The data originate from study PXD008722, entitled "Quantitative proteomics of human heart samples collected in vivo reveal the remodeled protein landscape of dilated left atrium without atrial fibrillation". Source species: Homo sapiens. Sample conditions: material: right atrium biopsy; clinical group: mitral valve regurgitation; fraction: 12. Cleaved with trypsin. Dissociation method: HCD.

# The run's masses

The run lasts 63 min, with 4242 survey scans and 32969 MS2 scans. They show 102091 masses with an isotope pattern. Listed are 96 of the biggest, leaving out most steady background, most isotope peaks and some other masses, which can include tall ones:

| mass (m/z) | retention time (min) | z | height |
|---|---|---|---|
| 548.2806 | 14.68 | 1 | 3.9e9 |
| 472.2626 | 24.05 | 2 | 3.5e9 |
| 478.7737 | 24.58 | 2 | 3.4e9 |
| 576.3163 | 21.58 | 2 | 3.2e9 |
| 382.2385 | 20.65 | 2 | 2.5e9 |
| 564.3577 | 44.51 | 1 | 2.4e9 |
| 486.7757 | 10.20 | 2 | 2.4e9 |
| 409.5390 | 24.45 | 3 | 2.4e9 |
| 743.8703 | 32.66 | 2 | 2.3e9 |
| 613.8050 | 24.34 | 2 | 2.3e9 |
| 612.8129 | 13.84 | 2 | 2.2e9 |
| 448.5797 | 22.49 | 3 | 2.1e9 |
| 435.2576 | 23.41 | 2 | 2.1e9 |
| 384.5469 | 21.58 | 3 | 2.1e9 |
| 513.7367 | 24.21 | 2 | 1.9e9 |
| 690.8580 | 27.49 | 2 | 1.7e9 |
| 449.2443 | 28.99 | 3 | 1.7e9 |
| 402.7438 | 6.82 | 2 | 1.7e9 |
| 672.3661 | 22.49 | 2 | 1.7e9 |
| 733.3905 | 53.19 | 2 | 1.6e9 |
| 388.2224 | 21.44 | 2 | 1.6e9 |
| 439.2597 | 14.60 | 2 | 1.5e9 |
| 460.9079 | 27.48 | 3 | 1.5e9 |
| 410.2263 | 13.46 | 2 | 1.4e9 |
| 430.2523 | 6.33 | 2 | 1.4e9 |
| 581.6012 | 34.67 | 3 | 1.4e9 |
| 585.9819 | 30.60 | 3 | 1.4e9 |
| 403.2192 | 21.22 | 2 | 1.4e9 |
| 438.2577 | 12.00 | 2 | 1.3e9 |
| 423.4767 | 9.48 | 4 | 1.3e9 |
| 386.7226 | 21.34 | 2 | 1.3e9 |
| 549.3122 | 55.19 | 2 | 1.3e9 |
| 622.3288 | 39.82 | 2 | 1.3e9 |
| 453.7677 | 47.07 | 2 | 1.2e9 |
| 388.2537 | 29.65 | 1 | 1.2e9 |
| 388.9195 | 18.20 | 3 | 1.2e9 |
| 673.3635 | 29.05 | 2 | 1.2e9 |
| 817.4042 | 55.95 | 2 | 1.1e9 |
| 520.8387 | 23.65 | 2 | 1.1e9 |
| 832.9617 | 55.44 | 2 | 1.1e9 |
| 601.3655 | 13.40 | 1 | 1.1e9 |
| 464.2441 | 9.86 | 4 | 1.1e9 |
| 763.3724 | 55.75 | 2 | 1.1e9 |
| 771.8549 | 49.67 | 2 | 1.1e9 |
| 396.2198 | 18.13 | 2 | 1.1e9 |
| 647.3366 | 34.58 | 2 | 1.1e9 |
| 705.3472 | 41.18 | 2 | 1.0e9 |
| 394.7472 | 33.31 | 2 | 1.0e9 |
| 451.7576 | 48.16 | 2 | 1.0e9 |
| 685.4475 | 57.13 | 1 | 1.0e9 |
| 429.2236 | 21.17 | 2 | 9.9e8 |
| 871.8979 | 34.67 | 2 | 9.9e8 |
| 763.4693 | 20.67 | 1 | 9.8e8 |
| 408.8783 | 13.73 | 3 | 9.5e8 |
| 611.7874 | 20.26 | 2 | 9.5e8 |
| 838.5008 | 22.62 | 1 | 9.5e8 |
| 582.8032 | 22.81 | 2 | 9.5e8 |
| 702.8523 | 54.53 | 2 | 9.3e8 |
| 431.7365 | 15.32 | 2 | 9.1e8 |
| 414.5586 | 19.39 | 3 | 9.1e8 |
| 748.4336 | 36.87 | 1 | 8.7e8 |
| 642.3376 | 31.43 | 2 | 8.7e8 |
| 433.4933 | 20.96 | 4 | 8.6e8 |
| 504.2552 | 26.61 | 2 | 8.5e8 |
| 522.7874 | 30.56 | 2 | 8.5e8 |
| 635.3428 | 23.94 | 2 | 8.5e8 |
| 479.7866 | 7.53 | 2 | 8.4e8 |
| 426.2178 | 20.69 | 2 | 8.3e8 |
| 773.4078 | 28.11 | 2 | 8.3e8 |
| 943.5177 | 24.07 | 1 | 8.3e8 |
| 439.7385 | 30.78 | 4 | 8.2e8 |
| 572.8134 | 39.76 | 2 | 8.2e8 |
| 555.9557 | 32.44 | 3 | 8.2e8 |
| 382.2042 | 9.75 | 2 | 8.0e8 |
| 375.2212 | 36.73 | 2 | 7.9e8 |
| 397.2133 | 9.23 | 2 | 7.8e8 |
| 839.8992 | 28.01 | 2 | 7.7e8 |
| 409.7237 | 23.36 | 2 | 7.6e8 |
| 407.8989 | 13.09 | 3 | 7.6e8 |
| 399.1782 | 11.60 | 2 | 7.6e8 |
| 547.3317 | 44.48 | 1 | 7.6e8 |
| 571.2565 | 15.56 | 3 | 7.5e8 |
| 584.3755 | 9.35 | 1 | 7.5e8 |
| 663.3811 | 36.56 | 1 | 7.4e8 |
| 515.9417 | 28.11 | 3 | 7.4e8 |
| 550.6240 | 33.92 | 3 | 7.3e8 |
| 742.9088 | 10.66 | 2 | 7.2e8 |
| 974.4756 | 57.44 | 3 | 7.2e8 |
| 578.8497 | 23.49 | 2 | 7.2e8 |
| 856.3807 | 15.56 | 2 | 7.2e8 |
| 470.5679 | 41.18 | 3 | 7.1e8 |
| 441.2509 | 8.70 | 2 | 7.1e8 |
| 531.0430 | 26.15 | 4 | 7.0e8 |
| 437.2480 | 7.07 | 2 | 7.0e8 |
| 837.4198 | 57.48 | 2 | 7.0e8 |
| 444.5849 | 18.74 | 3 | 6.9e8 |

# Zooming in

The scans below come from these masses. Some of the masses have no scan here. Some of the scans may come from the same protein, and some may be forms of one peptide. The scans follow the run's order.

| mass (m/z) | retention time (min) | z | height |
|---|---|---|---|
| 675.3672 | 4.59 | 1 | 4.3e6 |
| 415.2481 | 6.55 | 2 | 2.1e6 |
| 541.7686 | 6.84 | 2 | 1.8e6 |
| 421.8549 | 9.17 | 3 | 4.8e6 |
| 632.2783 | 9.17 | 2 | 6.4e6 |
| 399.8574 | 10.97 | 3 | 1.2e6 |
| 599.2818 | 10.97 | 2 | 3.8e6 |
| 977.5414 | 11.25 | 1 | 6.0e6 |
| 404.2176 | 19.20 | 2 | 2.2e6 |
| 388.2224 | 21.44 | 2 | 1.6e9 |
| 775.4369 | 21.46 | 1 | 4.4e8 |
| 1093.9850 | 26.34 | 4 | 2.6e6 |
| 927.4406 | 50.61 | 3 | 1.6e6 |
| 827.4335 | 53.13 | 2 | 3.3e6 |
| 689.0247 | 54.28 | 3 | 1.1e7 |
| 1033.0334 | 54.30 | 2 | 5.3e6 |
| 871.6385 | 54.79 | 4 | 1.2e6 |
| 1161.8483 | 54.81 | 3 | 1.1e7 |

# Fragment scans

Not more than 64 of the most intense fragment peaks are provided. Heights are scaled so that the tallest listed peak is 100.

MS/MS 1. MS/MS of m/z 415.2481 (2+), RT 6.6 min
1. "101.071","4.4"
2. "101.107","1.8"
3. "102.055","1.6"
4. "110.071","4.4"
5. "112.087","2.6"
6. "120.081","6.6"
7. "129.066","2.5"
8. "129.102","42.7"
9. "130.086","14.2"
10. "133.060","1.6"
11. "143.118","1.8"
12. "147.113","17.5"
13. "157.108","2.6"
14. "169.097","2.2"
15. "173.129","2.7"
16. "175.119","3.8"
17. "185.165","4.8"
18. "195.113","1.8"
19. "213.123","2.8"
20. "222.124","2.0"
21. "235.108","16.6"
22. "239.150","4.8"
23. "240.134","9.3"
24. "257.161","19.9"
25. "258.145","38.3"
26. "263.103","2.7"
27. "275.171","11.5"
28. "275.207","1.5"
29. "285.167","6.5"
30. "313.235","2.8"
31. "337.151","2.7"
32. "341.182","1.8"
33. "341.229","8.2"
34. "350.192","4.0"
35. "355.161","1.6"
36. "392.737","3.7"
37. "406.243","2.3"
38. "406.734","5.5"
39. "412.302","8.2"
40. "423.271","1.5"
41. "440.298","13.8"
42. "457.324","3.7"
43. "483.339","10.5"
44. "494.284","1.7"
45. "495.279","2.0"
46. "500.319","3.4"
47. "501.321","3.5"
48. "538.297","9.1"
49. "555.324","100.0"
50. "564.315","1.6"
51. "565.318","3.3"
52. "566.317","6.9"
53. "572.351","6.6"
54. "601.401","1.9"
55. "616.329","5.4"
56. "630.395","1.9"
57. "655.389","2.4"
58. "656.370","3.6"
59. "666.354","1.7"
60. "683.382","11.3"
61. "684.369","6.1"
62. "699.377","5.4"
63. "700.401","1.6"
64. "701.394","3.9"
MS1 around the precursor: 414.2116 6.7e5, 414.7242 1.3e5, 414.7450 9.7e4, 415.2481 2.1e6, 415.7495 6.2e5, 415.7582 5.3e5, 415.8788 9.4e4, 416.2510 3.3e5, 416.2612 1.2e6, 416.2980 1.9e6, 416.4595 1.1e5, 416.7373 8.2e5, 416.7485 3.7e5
Fragment ions:
147.113 y(1)
275.171 y(2)
341.229 b(3)
440.298 b(4)
555.324 b(5)
683.382 b(6)
129.102 y(1)-H2O
130.086 y(1)-NH3
257.161 y(2)-H2O
258.145 y(2)-NH3
423.271 b(4)-NH3
538.297 b(5)-NH3
666.354 b(6)-NH3
313.235 a(3)
412.302 a(4)
655.389 a(6)
406.243 prec-H2O++
406.734 prec-NH3++
101.071 immonium Q
101.107 immonium K
112.087 immonium R-NH3
Top candidate: RALVDQK, high, 95%
From: MAP kinase-activating death domain protein (MADD, Q8WXG6)

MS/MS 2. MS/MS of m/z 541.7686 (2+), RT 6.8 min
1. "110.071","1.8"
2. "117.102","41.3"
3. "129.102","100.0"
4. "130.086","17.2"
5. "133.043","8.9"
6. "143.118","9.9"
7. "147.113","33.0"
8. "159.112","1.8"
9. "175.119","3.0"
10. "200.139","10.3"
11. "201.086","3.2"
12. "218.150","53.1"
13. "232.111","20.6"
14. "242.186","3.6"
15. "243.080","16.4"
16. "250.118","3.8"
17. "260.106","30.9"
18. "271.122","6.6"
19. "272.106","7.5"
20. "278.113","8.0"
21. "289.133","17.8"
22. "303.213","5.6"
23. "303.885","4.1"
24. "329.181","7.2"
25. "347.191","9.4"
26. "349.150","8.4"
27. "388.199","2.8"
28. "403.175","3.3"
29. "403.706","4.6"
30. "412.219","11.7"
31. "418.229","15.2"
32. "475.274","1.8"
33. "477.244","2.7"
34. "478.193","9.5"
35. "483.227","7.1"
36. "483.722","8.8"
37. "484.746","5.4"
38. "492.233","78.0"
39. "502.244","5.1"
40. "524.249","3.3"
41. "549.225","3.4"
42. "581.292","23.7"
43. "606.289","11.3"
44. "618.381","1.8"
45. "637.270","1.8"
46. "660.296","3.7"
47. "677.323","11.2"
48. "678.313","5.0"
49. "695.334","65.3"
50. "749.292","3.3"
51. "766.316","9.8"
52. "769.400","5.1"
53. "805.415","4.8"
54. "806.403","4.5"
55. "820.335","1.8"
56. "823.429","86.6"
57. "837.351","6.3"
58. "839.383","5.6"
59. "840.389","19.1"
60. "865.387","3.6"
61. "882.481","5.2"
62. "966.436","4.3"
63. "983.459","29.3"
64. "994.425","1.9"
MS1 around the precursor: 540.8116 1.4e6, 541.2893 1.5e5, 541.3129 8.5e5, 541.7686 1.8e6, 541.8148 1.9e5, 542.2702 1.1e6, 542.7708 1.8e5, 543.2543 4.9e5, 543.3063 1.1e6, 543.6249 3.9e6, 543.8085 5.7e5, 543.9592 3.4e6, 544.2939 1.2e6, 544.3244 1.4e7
Fragment ions:
147.113 y(1)
218.150 y(2)
347.191 y(3)
418.229 y(4)
581.292 y(5)
695.334 y(6)
823.429 y(7)
412.219 y(7)++
983.459 y(8)
492.233 y(8)++
260.106 b(2)
388.199 b(3)
502.244 b(4)
865.387 b(7)
129.102 y(1)-H2O
130.086 y(1)-NH3
200.139 y(2)-H2O
329.181 y(3)-H2O
677.323 y(6)-H2O
678.313 y(6)-NH3
805.415 y(7)-H2O
806.403 y(7)-NH3
403.706 y(7)-NH3++
966.436 y(8)-NH3
483.227 y(8)-H2O++
483.722 y(8)-NH3++
232.111 a(2)
201.086 internal AE
250.118 internal NY-CO
278.113 internal NY
289.133 internal C[Carbamidomethyl]K
349.150 internal NYA
403.175 internal C[Carbamidomethyl]KN
477.244 internal KNYA
478.193 internal NYAE
133.043 immonium C(cam)
Top candidate: VC[Carbamidomethyl]KNYAEAK, very high, 99%
From: Albumin (ALB, P02768)

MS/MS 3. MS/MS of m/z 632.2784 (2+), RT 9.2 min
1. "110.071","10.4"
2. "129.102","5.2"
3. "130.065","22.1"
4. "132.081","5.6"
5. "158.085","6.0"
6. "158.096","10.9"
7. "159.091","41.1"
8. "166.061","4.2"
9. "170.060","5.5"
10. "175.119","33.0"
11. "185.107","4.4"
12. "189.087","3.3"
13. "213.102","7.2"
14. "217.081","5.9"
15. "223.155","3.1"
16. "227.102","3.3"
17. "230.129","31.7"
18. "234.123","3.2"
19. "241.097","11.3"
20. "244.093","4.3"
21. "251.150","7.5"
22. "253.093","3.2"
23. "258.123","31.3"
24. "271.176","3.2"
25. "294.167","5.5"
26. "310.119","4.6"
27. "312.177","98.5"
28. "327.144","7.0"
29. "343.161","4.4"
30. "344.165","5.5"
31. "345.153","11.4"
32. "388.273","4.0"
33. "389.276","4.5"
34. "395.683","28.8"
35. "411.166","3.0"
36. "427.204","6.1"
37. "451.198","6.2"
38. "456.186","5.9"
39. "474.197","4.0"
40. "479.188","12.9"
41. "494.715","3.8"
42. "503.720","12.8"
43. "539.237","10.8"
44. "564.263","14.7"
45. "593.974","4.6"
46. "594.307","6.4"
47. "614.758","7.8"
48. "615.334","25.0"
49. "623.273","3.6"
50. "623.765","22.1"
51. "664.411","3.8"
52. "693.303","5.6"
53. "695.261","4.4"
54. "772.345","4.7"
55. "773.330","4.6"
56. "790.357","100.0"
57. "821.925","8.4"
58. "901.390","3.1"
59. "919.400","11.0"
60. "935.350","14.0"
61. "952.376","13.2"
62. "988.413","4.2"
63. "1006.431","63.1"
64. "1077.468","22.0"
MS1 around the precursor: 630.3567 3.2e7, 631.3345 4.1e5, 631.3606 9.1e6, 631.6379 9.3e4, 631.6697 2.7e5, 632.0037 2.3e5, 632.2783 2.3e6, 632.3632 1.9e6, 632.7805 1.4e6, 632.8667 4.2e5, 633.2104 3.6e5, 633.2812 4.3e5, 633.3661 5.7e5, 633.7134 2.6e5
Fragment ions:
175.119 y(1)
312.177 y(2)
427.204 y(3)
564.263 y(4)
693.303 y(5)
790.357 y(6)
395.683 y(6)++
919.400 y(7)
1006.431 y(8)
503.720 y(8)++
1077.468 y(9)
539.237 y(9)++
258.123 b(2)
345.153 b(3)
474.197 b(4)
952.376 b(8)
294.167 y(2)-H2O
772.345 y(6)-H2O
773.330 y(6)-NH3
901.390 y(7)-H2O
451.198 y(7)-H2O++
988.413 y(8)-H2O
494.715 y(8)-H2O++
327.144 b(3)-H2O
456.186 b(4)-H2O
230.129 a(2)
623.273 prec-H2O++
623.765 prec-NH3++
189.087 internal SE-CO
217.081 internal SE
227.102 internal EP
253.093 internal HD
479.188 internal PEHD
110.071 immonium H
159.091 immonium W
Top candidate: WASEPEHDHR, very high, 99%
From: Cytochrome c1, heme protein, mitochondrial (CYC1, P08574)

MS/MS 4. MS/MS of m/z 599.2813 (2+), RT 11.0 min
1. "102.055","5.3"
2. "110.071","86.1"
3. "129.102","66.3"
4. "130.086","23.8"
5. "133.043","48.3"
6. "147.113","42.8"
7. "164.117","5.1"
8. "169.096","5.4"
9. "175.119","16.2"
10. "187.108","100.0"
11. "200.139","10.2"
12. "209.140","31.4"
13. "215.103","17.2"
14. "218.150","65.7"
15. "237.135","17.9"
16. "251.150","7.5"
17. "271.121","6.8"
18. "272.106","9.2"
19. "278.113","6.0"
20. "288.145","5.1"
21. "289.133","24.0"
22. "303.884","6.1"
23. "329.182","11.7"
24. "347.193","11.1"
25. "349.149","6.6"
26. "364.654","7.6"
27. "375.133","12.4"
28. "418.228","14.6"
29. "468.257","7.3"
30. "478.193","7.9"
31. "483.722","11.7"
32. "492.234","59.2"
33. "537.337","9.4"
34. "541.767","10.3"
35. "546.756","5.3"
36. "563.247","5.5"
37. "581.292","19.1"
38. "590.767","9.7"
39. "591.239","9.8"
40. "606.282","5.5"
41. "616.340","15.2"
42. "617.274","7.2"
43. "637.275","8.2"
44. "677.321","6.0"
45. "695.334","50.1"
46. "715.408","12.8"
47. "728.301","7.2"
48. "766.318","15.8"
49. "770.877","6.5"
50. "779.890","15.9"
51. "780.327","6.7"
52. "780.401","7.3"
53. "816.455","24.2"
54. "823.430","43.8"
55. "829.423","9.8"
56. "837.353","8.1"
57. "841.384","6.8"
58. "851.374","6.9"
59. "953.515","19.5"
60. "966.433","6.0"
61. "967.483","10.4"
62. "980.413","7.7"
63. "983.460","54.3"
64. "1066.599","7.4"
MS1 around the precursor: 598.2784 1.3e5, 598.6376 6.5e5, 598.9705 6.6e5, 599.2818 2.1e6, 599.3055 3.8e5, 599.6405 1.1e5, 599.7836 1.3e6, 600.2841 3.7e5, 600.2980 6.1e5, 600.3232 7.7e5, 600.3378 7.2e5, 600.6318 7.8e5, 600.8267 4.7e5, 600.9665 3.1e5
Against scan 2, the neutral mass is about 115.03 Da heavier. Recurring here: scan 2's y(2), y(3), y(4), y(5), y(6), y(7), y(8) and y(8)++. Moved by the same mass: that scan's b(2) to 375.133 (b(3) here), b(4) to 617.274 (b(5) here), b(7) to 980.413 (b(8) here).
Fragment ions:
147.113 y(1)
218.150 y(2)
347.193 y(3)
418.228 y(4)
581.292 y(5)
695.334 y(6)
823.430 y(7)
983.460 y(8)
492.234 y(8)++
541.767 y(9)++
215.103 b(2)
375.133 b(3)
617.274 b(5)
780.327 b(6)
851.374 b(7)
980.413 b(8)
129.102 y(1)-H2O
130.086 y(1)-NH3
200.139 y(2)-H2O
329.182 y(3)-H2O
677.321 y(6)-H2O
966.433 y(8)-NH3
483.722 y(8)-NH3++
187.108 a(2)
590.767 prec-NH3++
278.113 internal NY
289.133 internal C[Carbamidomethyl]K
349.149 internal NYA
478.193 internal NYAE
102.055 immonium E
133.043 immonium C(cam)
Top candidate: DVC[Carbamidomethyl]KNYAEAK, very high, 99%
From: Albumin (ALB, P02768)

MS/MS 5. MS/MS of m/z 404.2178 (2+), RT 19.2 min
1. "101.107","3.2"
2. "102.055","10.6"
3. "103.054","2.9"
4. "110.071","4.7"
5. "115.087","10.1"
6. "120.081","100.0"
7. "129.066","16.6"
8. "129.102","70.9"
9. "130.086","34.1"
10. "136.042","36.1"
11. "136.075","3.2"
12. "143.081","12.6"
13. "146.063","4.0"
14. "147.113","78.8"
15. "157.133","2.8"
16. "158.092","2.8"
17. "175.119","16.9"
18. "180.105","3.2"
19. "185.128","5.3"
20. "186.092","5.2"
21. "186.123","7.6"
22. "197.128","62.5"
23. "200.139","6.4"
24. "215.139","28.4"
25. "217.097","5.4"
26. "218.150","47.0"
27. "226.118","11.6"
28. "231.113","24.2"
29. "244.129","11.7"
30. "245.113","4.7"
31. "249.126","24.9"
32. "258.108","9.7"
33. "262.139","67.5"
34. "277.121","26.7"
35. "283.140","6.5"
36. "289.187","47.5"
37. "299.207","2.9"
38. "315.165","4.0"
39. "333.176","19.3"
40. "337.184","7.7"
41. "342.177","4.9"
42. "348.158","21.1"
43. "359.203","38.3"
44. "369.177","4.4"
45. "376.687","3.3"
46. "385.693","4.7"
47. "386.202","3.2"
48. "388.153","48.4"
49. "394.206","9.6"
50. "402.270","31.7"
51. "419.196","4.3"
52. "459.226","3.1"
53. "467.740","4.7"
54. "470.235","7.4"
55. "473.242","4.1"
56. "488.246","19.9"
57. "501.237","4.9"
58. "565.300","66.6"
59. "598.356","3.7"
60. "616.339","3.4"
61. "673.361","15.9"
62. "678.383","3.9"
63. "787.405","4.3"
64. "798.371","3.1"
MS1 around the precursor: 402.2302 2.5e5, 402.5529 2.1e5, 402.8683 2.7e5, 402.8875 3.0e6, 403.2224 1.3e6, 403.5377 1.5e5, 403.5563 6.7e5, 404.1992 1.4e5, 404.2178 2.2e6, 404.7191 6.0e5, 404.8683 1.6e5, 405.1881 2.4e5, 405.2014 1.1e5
Fragment ions:
147.113 y(1)
218.150 y(2)
289.187 y(3)
402.270 y(4)
565.300 y(5)
678.383 y(6)
129.102 y(1)-H2O
130.086 y(1)-NH3
200.139 y(2)-H2O
388.153 b(3)-H2O
501.237 b(4)-H2O
102.055 a(1)
215.139 a(2)
348.158 internal M[Dioxidation]LA
419.196 internal M[Dioxidation]LAA
101.107 immonium K
Top candidate: EIM[Dioxidation]LAAK, high, 90%
From: Cytochrome c oxidase subunit 5B, mitochondrial (COX5B, P10606)

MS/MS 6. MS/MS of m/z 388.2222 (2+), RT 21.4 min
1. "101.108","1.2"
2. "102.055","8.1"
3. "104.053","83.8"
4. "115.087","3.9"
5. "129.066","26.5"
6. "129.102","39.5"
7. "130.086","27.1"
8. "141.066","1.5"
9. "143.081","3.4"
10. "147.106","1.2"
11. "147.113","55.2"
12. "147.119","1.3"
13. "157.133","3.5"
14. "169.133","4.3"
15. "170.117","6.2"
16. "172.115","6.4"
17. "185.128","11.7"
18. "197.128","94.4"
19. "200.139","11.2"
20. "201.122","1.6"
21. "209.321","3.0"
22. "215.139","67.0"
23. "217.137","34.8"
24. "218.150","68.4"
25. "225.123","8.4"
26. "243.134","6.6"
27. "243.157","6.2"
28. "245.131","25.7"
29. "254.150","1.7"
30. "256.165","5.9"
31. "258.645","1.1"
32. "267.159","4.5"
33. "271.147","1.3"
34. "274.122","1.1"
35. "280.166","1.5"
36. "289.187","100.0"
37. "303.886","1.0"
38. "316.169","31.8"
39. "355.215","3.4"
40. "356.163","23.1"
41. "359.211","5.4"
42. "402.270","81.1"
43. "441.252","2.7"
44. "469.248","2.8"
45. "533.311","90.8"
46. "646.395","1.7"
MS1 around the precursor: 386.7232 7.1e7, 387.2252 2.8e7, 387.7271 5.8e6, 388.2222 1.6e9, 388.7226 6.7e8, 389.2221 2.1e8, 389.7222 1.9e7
Relative to scan 5, this peptide measures about 31.99 Da lighter. The peaks in common include scan 5's y(1), y(2), y(3) and y(4). Moved by the same mass: scan 5's y(5) to 533.311, y(6) to 646.395.
Fragment ions:
147.113 y(1)
218.150 y(2)
289.187 y(3)
402.270 y(4)
533.311 y(5)
267.159 y(5)++
646.395 y(6)
243.134 b(2)
129.102 y(1)-H2O
130.086 y(1)-NH3
200.139 y(2)-H2O
201.122 y(2)-NH3
258.645 y(5)-NH3++
225.123 b(2)-H2O
356.163 b(3)-H2O
469.248 b(4)-H2O
102.055 a(1)
215.139 a(2)
115.087 internal AA-CO
143.081 internal AA
157.133 internal LA-CO
185.128 internal LA
217.137 internal IM-CO
245.131 internal IM
256.165 internal LAA
316.169 internal MLA
101.108 immonium K
104.053 immonium M
Top candidate: EIMLAAK, very high, 99%
From: Cytochrome c oxidase subunit 5B, mitochondrial (COX5B, P10606)

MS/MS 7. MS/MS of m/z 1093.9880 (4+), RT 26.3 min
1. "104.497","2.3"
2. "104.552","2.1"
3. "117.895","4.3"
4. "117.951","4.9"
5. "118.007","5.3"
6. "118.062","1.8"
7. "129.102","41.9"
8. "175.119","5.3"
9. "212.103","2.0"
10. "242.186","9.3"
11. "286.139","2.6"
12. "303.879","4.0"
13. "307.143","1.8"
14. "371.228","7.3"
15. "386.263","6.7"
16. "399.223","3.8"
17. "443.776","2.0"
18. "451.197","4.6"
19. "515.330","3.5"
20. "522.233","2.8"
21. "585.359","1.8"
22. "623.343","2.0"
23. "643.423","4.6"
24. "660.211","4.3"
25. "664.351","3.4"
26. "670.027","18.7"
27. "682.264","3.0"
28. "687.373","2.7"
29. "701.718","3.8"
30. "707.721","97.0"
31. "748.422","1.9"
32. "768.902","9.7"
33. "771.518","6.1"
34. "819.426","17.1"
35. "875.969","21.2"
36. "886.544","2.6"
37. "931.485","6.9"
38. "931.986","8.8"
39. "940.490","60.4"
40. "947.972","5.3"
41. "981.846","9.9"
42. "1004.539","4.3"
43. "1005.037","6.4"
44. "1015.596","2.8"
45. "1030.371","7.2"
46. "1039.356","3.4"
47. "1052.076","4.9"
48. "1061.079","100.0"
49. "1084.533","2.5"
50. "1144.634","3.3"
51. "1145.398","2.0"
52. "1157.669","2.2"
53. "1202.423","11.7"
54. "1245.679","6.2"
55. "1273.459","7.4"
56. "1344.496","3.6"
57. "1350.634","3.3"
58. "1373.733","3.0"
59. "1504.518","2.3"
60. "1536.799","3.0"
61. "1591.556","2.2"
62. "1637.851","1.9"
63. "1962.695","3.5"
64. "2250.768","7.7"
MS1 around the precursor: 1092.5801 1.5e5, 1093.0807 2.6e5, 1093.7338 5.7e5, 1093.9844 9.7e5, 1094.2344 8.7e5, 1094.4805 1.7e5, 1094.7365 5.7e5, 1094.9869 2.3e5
Fragment ions: none made
Top candidate: unknown

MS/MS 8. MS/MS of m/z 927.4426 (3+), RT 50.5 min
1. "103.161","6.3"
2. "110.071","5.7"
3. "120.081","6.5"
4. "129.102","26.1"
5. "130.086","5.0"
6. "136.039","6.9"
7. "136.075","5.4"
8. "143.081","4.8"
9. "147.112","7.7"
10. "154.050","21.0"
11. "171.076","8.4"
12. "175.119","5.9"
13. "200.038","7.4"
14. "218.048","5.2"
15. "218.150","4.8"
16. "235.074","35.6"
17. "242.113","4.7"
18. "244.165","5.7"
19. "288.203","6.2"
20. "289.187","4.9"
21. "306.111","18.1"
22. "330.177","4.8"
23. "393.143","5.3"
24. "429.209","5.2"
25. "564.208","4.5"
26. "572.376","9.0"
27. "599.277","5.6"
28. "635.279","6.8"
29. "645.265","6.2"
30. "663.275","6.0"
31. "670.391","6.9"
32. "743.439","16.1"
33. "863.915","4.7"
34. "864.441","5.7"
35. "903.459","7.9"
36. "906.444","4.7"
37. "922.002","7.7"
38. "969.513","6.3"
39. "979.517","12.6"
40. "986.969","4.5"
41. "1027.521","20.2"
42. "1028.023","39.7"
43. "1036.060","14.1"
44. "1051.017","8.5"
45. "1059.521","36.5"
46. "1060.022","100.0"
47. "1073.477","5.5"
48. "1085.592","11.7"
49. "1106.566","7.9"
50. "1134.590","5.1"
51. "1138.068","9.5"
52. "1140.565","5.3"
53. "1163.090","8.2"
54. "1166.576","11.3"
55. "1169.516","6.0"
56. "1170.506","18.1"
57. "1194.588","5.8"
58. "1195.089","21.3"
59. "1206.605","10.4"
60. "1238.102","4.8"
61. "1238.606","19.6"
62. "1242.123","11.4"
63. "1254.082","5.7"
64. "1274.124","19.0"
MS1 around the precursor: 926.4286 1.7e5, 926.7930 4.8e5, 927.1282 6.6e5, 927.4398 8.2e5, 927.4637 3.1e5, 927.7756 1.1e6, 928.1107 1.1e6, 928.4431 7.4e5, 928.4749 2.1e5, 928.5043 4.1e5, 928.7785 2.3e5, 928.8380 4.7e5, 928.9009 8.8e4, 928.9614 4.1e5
Relative to scan 6, this peptide measures about 2004.88 Da heavier. The peaks in common include scan 6's y(1), y(2) and y(3).
Fragment ions:
147.112 y(1)
218.150 y(2)
289.187 y(3)
1059.521 y(19)++
1194.588 y(23)++
1238.102 y(24)++
235.074 b(2)
306.111 b(3)
393.143 b(4)
564.208 b(7)
663.275 b(8)
129.102 y(1)-H2O
130.086 y(1)-NH3
1027.521 y(19)-CH4SO++
1051.017 y(19)-NH3++
171.076 b(2)-CH4SO
242.113 b(3)-CH4SO
599.277 b(8)-CH4SO
645.265 b(8)-H2O
635.279 a(8)
1028.023 y(19)-CH4SO++ isotope
Top candidate: SM[Oxidation]ASGGGVPTDEEQATGLEREIM[Oxidation]LAAK, high, 90%
From: Cytochrome c oxidase subunit 5B, mitochondrial (COX5B, P10606)

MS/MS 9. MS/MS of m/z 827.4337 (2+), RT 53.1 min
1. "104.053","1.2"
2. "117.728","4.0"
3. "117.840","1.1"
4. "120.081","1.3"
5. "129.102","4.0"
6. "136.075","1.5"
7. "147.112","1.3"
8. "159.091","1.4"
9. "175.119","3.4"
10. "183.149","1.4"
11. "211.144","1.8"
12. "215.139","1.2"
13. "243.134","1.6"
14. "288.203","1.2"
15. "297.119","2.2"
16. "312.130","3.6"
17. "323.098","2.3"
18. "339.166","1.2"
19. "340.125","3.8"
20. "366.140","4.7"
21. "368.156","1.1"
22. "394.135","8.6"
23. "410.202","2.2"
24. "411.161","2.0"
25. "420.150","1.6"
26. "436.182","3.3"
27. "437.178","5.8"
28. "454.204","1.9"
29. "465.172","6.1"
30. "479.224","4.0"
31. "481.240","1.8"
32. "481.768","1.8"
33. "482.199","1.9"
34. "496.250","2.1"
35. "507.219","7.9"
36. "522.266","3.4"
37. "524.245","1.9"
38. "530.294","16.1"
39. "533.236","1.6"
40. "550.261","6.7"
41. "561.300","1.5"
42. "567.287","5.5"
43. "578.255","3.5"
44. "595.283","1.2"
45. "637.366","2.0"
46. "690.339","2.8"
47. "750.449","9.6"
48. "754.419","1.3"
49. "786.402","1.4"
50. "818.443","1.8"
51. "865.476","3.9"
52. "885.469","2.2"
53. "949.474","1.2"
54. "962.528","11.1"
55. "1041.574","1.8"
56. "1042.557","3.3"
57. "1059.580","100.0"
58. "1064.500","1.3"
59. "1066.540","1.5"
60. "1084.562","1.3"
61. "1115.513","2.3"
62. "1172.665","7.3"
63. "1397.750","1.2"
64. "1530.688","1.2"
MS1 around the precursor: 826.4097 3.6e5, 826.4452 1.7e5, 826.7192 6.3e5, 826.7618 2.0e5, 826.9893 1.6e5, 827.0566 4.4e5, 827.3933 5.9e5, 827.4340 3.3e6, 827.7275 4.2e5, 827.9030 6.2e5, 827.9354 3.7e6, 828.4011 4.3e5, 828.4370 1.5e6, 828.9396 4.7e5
Fragment ions:
175.119 y(1)
637.366 y(5)
750.449 y(6)
865.476 y(7)
962.528 y(8)
481.768 y(8)++
1059.580 y(9)
530.294 y(9)++
1172.665 y(10)
1397.750 y(13)
411.161 b(5)
482.199 b(6)
595.283 b(7)
1041.574 y(9)-H2O
1042.557 y(9)-NH3
394.135 b(5)-NH3
465.172 b(6)-NH3
578.255 b(7)-NH3
454.204 a(6)
567.287 a(7)
183.149 internal LP-CO
211.144 internal LP
339.166 internal N[Ammonia-loss]GAL
340.125 internal ANN[Ammonia-loss]G
136.075 immonium Y
Top candidate: AANN[Ammonia-loss]GALPPDLSYIVR, low, 50%; AAN[Ammonia-loss]NGALPPDLSYIVR, very low, 20%
From: Cytochrome c1, heme protein, mitochondrial (CYC1, P08574), if the peptide is right

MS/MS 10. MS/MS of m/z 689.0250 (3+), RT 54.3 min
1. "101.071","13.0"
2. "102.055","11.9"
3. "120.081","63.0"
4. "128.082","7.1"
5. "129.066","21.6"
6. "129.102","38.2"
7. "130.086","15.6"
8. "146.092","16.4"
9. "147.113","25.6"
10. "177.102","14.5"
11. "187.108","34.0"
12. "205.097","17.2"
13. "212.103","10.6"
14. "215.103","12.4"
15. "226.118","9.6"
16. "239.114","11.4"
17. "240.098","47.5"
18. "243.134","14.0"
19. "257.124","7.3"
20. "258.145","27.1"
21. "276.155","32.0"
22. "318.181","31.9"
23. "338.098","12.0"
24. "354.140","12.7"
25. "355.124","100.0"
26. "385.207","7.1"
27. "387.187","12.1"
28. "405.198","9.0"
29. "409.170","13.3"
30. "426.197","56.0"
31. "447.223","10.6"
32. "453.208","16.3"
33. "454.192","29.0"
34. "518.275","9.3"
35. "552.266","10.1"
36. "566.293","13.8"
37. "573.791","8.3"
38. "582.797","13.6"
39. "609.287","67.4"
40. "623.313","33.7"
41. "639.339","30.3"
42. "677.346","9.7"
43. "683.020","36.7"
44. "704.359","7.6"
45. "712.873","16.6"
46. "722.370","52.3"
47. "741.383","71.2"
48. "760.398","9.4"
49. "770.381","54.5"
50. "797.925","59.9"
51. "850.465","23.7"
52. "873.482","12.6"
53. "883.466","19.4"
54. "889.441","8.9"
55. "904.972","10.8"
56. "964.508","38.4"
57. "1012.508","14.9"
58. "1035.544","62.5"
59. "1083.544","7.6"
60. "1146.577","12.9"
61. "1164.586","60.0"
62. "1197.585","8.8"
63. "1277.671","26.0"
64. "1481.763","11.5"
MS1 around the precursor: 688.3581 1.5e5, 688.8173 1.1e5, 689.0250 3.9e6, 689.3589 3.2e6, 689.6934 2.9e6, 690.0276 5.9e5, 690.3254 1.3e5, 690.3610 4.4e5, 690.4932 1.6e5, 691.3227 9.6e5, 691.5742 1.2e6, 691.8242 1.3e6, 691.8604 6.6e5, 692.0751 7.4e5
Fragment ions:
147.113 y(1)
276.155 y(2)
405.198 y(3)
552.266 y(4)
609.287 y(5)
722.370 y(6)
850.465 y(7)
964.508 y(8)
1035.544 y(9)
518.275 y(9)++
1164.586 y(10)
582.797 y(10)++
1277.671 y(11)
639.339 y(11)++
712.873 y(12)++
1481.763 y(13)
741.383 y(13)++
797.925 y(14)++
904.972 y(16)++
257.124 b(2)
129.102 y(1)-H2O
130.086 y(1)-NH3
258.145 y(2)-H2O
387.187 y(3)-H2O
704.359 y(6)-H2O
1146.577 y(10)-H2O
573.791 y(10)-H2O++
239.114 b(2)-H2O
240.098 b(2)-NH3
354.140 b(3)-H2O
355.124 b(3)-NH3
453.208 b(4)-H2O
454.192 b(4)-NH3
566.293 b(5)-H2O
623.313 b(6)-H2O
770.381 b(7)-H2O
883.466 b(8)-H2O
1012.508 b(9)-H2O
1083.544 b(10)-H2O
1197.585 b(11)-H2O
101.071 a(1)
683.020 prec-H2O+++
177.102 internal GF-CO
187.108 internal DV-CO
205.097 internal GF
215.103 internal DV
243.134 internal LE
318.181 internal LGF
385.207 internal DVLG
447.223 internal GFLE
102.055 immonium E
120.081 immonium F
Top candidate: QQDVLGFLEANKIGFEEK, very high, 99%
From: Adapter SH3BGRL (SH3BGRL, O75368)

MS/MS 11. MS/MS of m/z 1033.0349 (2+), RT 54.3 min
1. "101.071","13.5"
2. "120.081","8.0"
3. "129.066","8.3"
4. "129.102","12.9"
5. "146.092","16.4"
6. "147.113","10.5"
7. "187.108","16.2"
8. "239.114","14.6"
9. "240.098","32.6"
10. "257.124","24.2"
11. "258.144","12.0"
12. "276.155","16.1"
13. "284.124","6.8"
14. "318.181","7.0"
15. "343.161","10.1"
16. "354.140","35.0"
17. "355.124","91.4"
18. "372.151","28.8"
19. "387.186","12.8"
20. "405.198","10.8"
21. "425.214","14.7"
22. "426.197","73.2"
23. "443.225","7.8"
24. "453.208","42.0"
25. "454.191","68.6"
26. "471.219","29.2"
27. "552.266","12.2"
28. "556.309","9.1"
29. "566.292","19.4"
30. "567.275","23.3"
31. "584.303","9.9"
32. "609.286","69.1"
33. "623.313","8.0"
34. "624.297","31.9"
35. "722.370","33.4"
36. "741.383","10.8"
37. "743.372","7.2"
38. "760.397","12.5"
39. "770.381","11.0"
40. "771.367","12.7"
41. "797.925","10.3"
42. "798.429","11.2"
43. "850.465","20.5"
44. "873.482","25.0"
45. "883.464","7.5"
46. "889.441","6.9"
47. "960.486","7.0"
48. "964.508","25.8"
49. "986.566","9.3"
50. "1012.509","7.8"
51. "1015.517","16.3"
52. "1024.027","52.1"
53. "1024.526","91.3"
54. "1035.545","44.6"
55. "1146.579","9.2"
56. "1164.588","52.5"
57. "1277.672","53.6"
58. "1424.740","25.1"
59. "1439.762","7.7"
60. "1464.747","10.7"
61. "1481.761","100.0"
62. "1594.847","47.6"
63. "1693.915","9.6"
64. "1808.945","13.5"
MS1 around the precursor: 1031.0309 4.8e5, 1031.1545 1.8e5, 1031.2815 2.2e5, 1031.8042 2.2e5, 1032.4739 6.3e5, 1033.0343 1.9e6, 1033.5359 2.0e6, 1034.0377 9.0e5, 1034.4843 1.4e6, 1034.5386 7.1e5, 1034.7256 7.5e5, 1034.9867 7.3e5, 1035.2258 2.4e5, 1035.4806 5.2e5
Same neutral mass as scan 10, in a different charge state and at about the same time. Shared peaks include that scan's y(7), y(8), y(9), y(10), y(11), y(13), y(13)++ and y(14)++.
Fragment ions:
147.113 y(1)
276.155 y(2)
405.198 y(3)
552.266 y(4)
609.286 y(5)
722.370 y(6)
850.465 y(7)
964.508 y(8)
1035.545 y(9)
1164.588 y(10)
1277.672 y(11)
1424.740 y(12)
1481.761 y(13)
741.383 y(13)++
1594.847 y(14)
797.925 y(14)++
1693.915 y(15)
1808.945 y(16)
257.124 b(2)
372.151 b(3)
471.219 b(4)
584.303 b(5)
129.102 y(1)-H2O
258.144 y(2)-H2O
387.186 y(3)-H2O
1146.579 y(10)-H2O
1464.747 y(13)-NH3
960.486 y(17)-NH3++
239.114 b(2)-H2O
240.098 b(2)-NH3
354.140 b(3)-H2O
355.124 b(3)-NH3
453.208 b(4)-H2O
454.191 b(4)-NH3
566.292 b(5)-H2O
567.275 b(5)-NH3
623.313 b(6)-H2O
624.297 b(6)-NH3
770.381 b(7)-H2O
771.367 b(7)-NH3
883.464 b(8)-H2O
1012.509 b(9)-H2O
1439.762 b(13)-NH3
101.071 a(1)
443.225 a(4)
556.309 a(5)
1024.027 prec-H2O++
1024.526 prec-NH3++
318.181 internal LGF
343.161 internal QDV
120.081 immonium F
798.429 y(14)++ isotope
Top candidate: QQDVLGFLEANKIGFEEK, very high, 99%
From: Adapter SH3BGRL (SH3BGRL, O75368)

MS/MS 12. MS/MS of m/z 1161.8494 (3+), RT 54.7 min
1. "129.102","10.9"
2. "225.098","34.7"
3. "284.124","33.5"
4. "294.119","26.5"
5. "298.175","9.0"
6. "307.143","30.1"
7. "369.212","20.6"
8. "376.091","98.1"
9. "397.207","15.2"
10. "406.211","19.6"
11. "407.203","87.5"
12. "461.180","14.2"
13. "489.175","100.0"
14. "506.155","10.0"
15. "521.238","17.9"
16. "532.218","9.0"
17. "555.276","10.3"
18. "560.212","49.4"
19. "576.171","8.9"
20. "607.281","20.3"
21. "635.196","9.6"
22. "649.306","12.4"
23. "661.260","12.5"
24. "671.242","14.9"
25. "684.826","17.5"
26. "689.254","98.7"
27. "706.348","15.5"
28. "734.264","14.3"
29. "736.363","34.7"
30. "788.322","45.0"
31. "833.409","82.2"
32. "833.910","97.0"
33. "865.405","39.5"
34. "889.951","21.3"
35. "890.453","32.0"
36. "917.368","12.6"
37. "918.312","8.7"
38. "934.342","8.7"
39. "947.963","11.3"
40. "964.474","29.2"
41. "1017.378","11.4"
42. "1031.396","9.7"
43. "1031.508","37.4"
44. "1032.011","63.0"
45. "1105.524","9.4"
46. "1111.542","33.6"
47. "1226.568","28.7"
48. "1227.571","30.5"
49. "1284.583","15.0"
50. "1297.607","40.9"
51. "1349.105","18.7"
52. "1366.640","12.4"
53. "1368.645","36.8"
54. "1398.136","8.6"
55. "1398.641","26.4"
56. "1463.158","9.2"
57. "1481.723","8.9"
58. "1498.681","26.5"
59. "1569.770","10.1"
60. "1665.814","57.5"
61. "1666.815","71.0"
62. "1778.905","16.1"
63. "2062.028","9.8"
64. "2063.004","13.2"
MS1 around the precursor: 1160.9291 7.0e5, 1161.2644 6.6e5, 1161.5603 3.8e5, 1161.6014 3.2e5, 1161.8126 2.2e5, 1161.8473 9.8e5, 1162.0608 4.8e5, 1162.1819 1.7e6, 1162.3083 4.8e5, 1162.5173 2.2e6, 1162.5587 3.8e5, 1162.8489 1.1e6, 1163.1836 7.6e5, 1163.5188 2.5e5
Fragment ions:
307.143 y(2)
406.211 y(3)
521.238 y(4)
736.363 y(6)
865.405 y(7)
964.474 y(8)
1111.542 y(9)
1226.568 y(10)
1297.607 y(11)
649.306 y(11)++
1368.645 y(12)
684.826 y(12)++
1481.723 y(13)
1665.814 y(15)
833.409 y(15)++
1778.905 y(16)
889.951 y(16)++
2062.028 y(19)
1031.508 y(19)++
1398.136 y(25)++
225.098 b(2)
376.091 b(3)
489.175 b(4)
560.212 b(5)
689.254 b(6)
788.322 b(7)
917.368 b(8)
129.102 y(1)-H2O
671.242 b(6)-H2O
461.180 a(4)
532.218 a(5)
661.260 a(6)
284.124 internal PAD
298.175 internal LPS
369.212 internal PSLA
397.207 internal PADL
506.155 internal NDEM[Oxidation]
555.276 internal PSLAAD
833.910 y(15)++ isotope
890.453 y(16)++ isotope
1032.011 y(19)++ isotope
1227.571 y(10) isotope
1398.641 y(25)++ isotope
1666.815 y(15) isotope
Top candidate: SHC[Trioxidation]IAEVENDEM[Oxidation]PADLPSLAADFVESKDVC[Carbamidomethyl]K, high, 90%
From: Albumin (ALB, P02768)

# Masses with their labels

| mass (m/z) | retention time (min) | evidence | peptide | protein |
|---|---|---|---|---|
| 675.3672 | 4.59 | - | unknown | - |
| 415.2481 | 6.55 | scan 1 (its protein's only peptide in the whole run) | RALVDQK | MADD (rests on one peptide) |
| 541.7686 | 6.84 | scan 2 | VC[Carbamidomethyl]KNYAEAK | ALB |
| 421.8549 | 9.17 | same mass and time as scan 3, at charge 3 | WASEPEHDHR | CYC1 |
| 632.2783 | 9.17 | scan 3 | WASEPEHDHR | CYC1 |
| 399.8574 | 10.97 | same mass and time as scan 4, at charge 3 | DVC[Carbamidomethyl]KNYAEAK | ALB |
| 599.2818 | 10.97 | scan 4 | DVC[Carbamidomethyl]KNYAEAK | ALB |
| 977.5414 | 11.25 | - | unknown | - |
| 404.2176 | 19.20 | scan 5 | EIM[Dioxidation]LAAK | COX5B |
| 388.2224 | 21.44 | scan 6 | EIMLAAK | COX5B |
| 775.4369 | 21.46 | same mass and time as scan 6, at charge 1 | EIMLAAK | COX5B |
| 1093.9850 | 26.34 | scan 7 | unknown | - |
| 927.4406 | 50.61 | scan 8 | SM[Oxidation]ASGGGVPTDEEQATGLEREIM[Oxidation]LAAK | COX5B |
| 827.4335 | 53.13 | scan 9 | AANN[Ammonia-loss]GALPPDLSYIVR (uncertain) | CYC1, if the peptide is right |
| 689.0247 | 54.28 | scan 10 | QQDVLGFLEANKIGFEEK | SH3BGRL |
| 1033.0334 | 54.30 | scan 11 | QQDVLGFLEANKIGFEEK | SH3BGRL |
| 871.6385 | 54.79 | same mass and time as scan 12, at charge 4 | SHC[Trioxidation]IAEVENDEM[Oxidation]PADLPSLAADFVESKDVC[Carbamidomethyl]K | ALB |
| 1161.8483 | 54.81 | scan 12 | SHC[Trioxidation]IAEVENDEM[Oxidation]PADLPSLAADFVESKDVC[Carbamidomethyl]K | ALB |

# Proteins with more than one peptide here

- Scans 2, 4 and 12: 3 peptides of Albumin (ALB, P02768). These scans cover residues 311-347 of its 609 residues.
- Scans 5, 6 and 8: 2 peptides of Cytochrome c oxidase subunit 5B, mitochondrial (COX5B, P10606). These scans cover residues 30-56 of its 129 residues.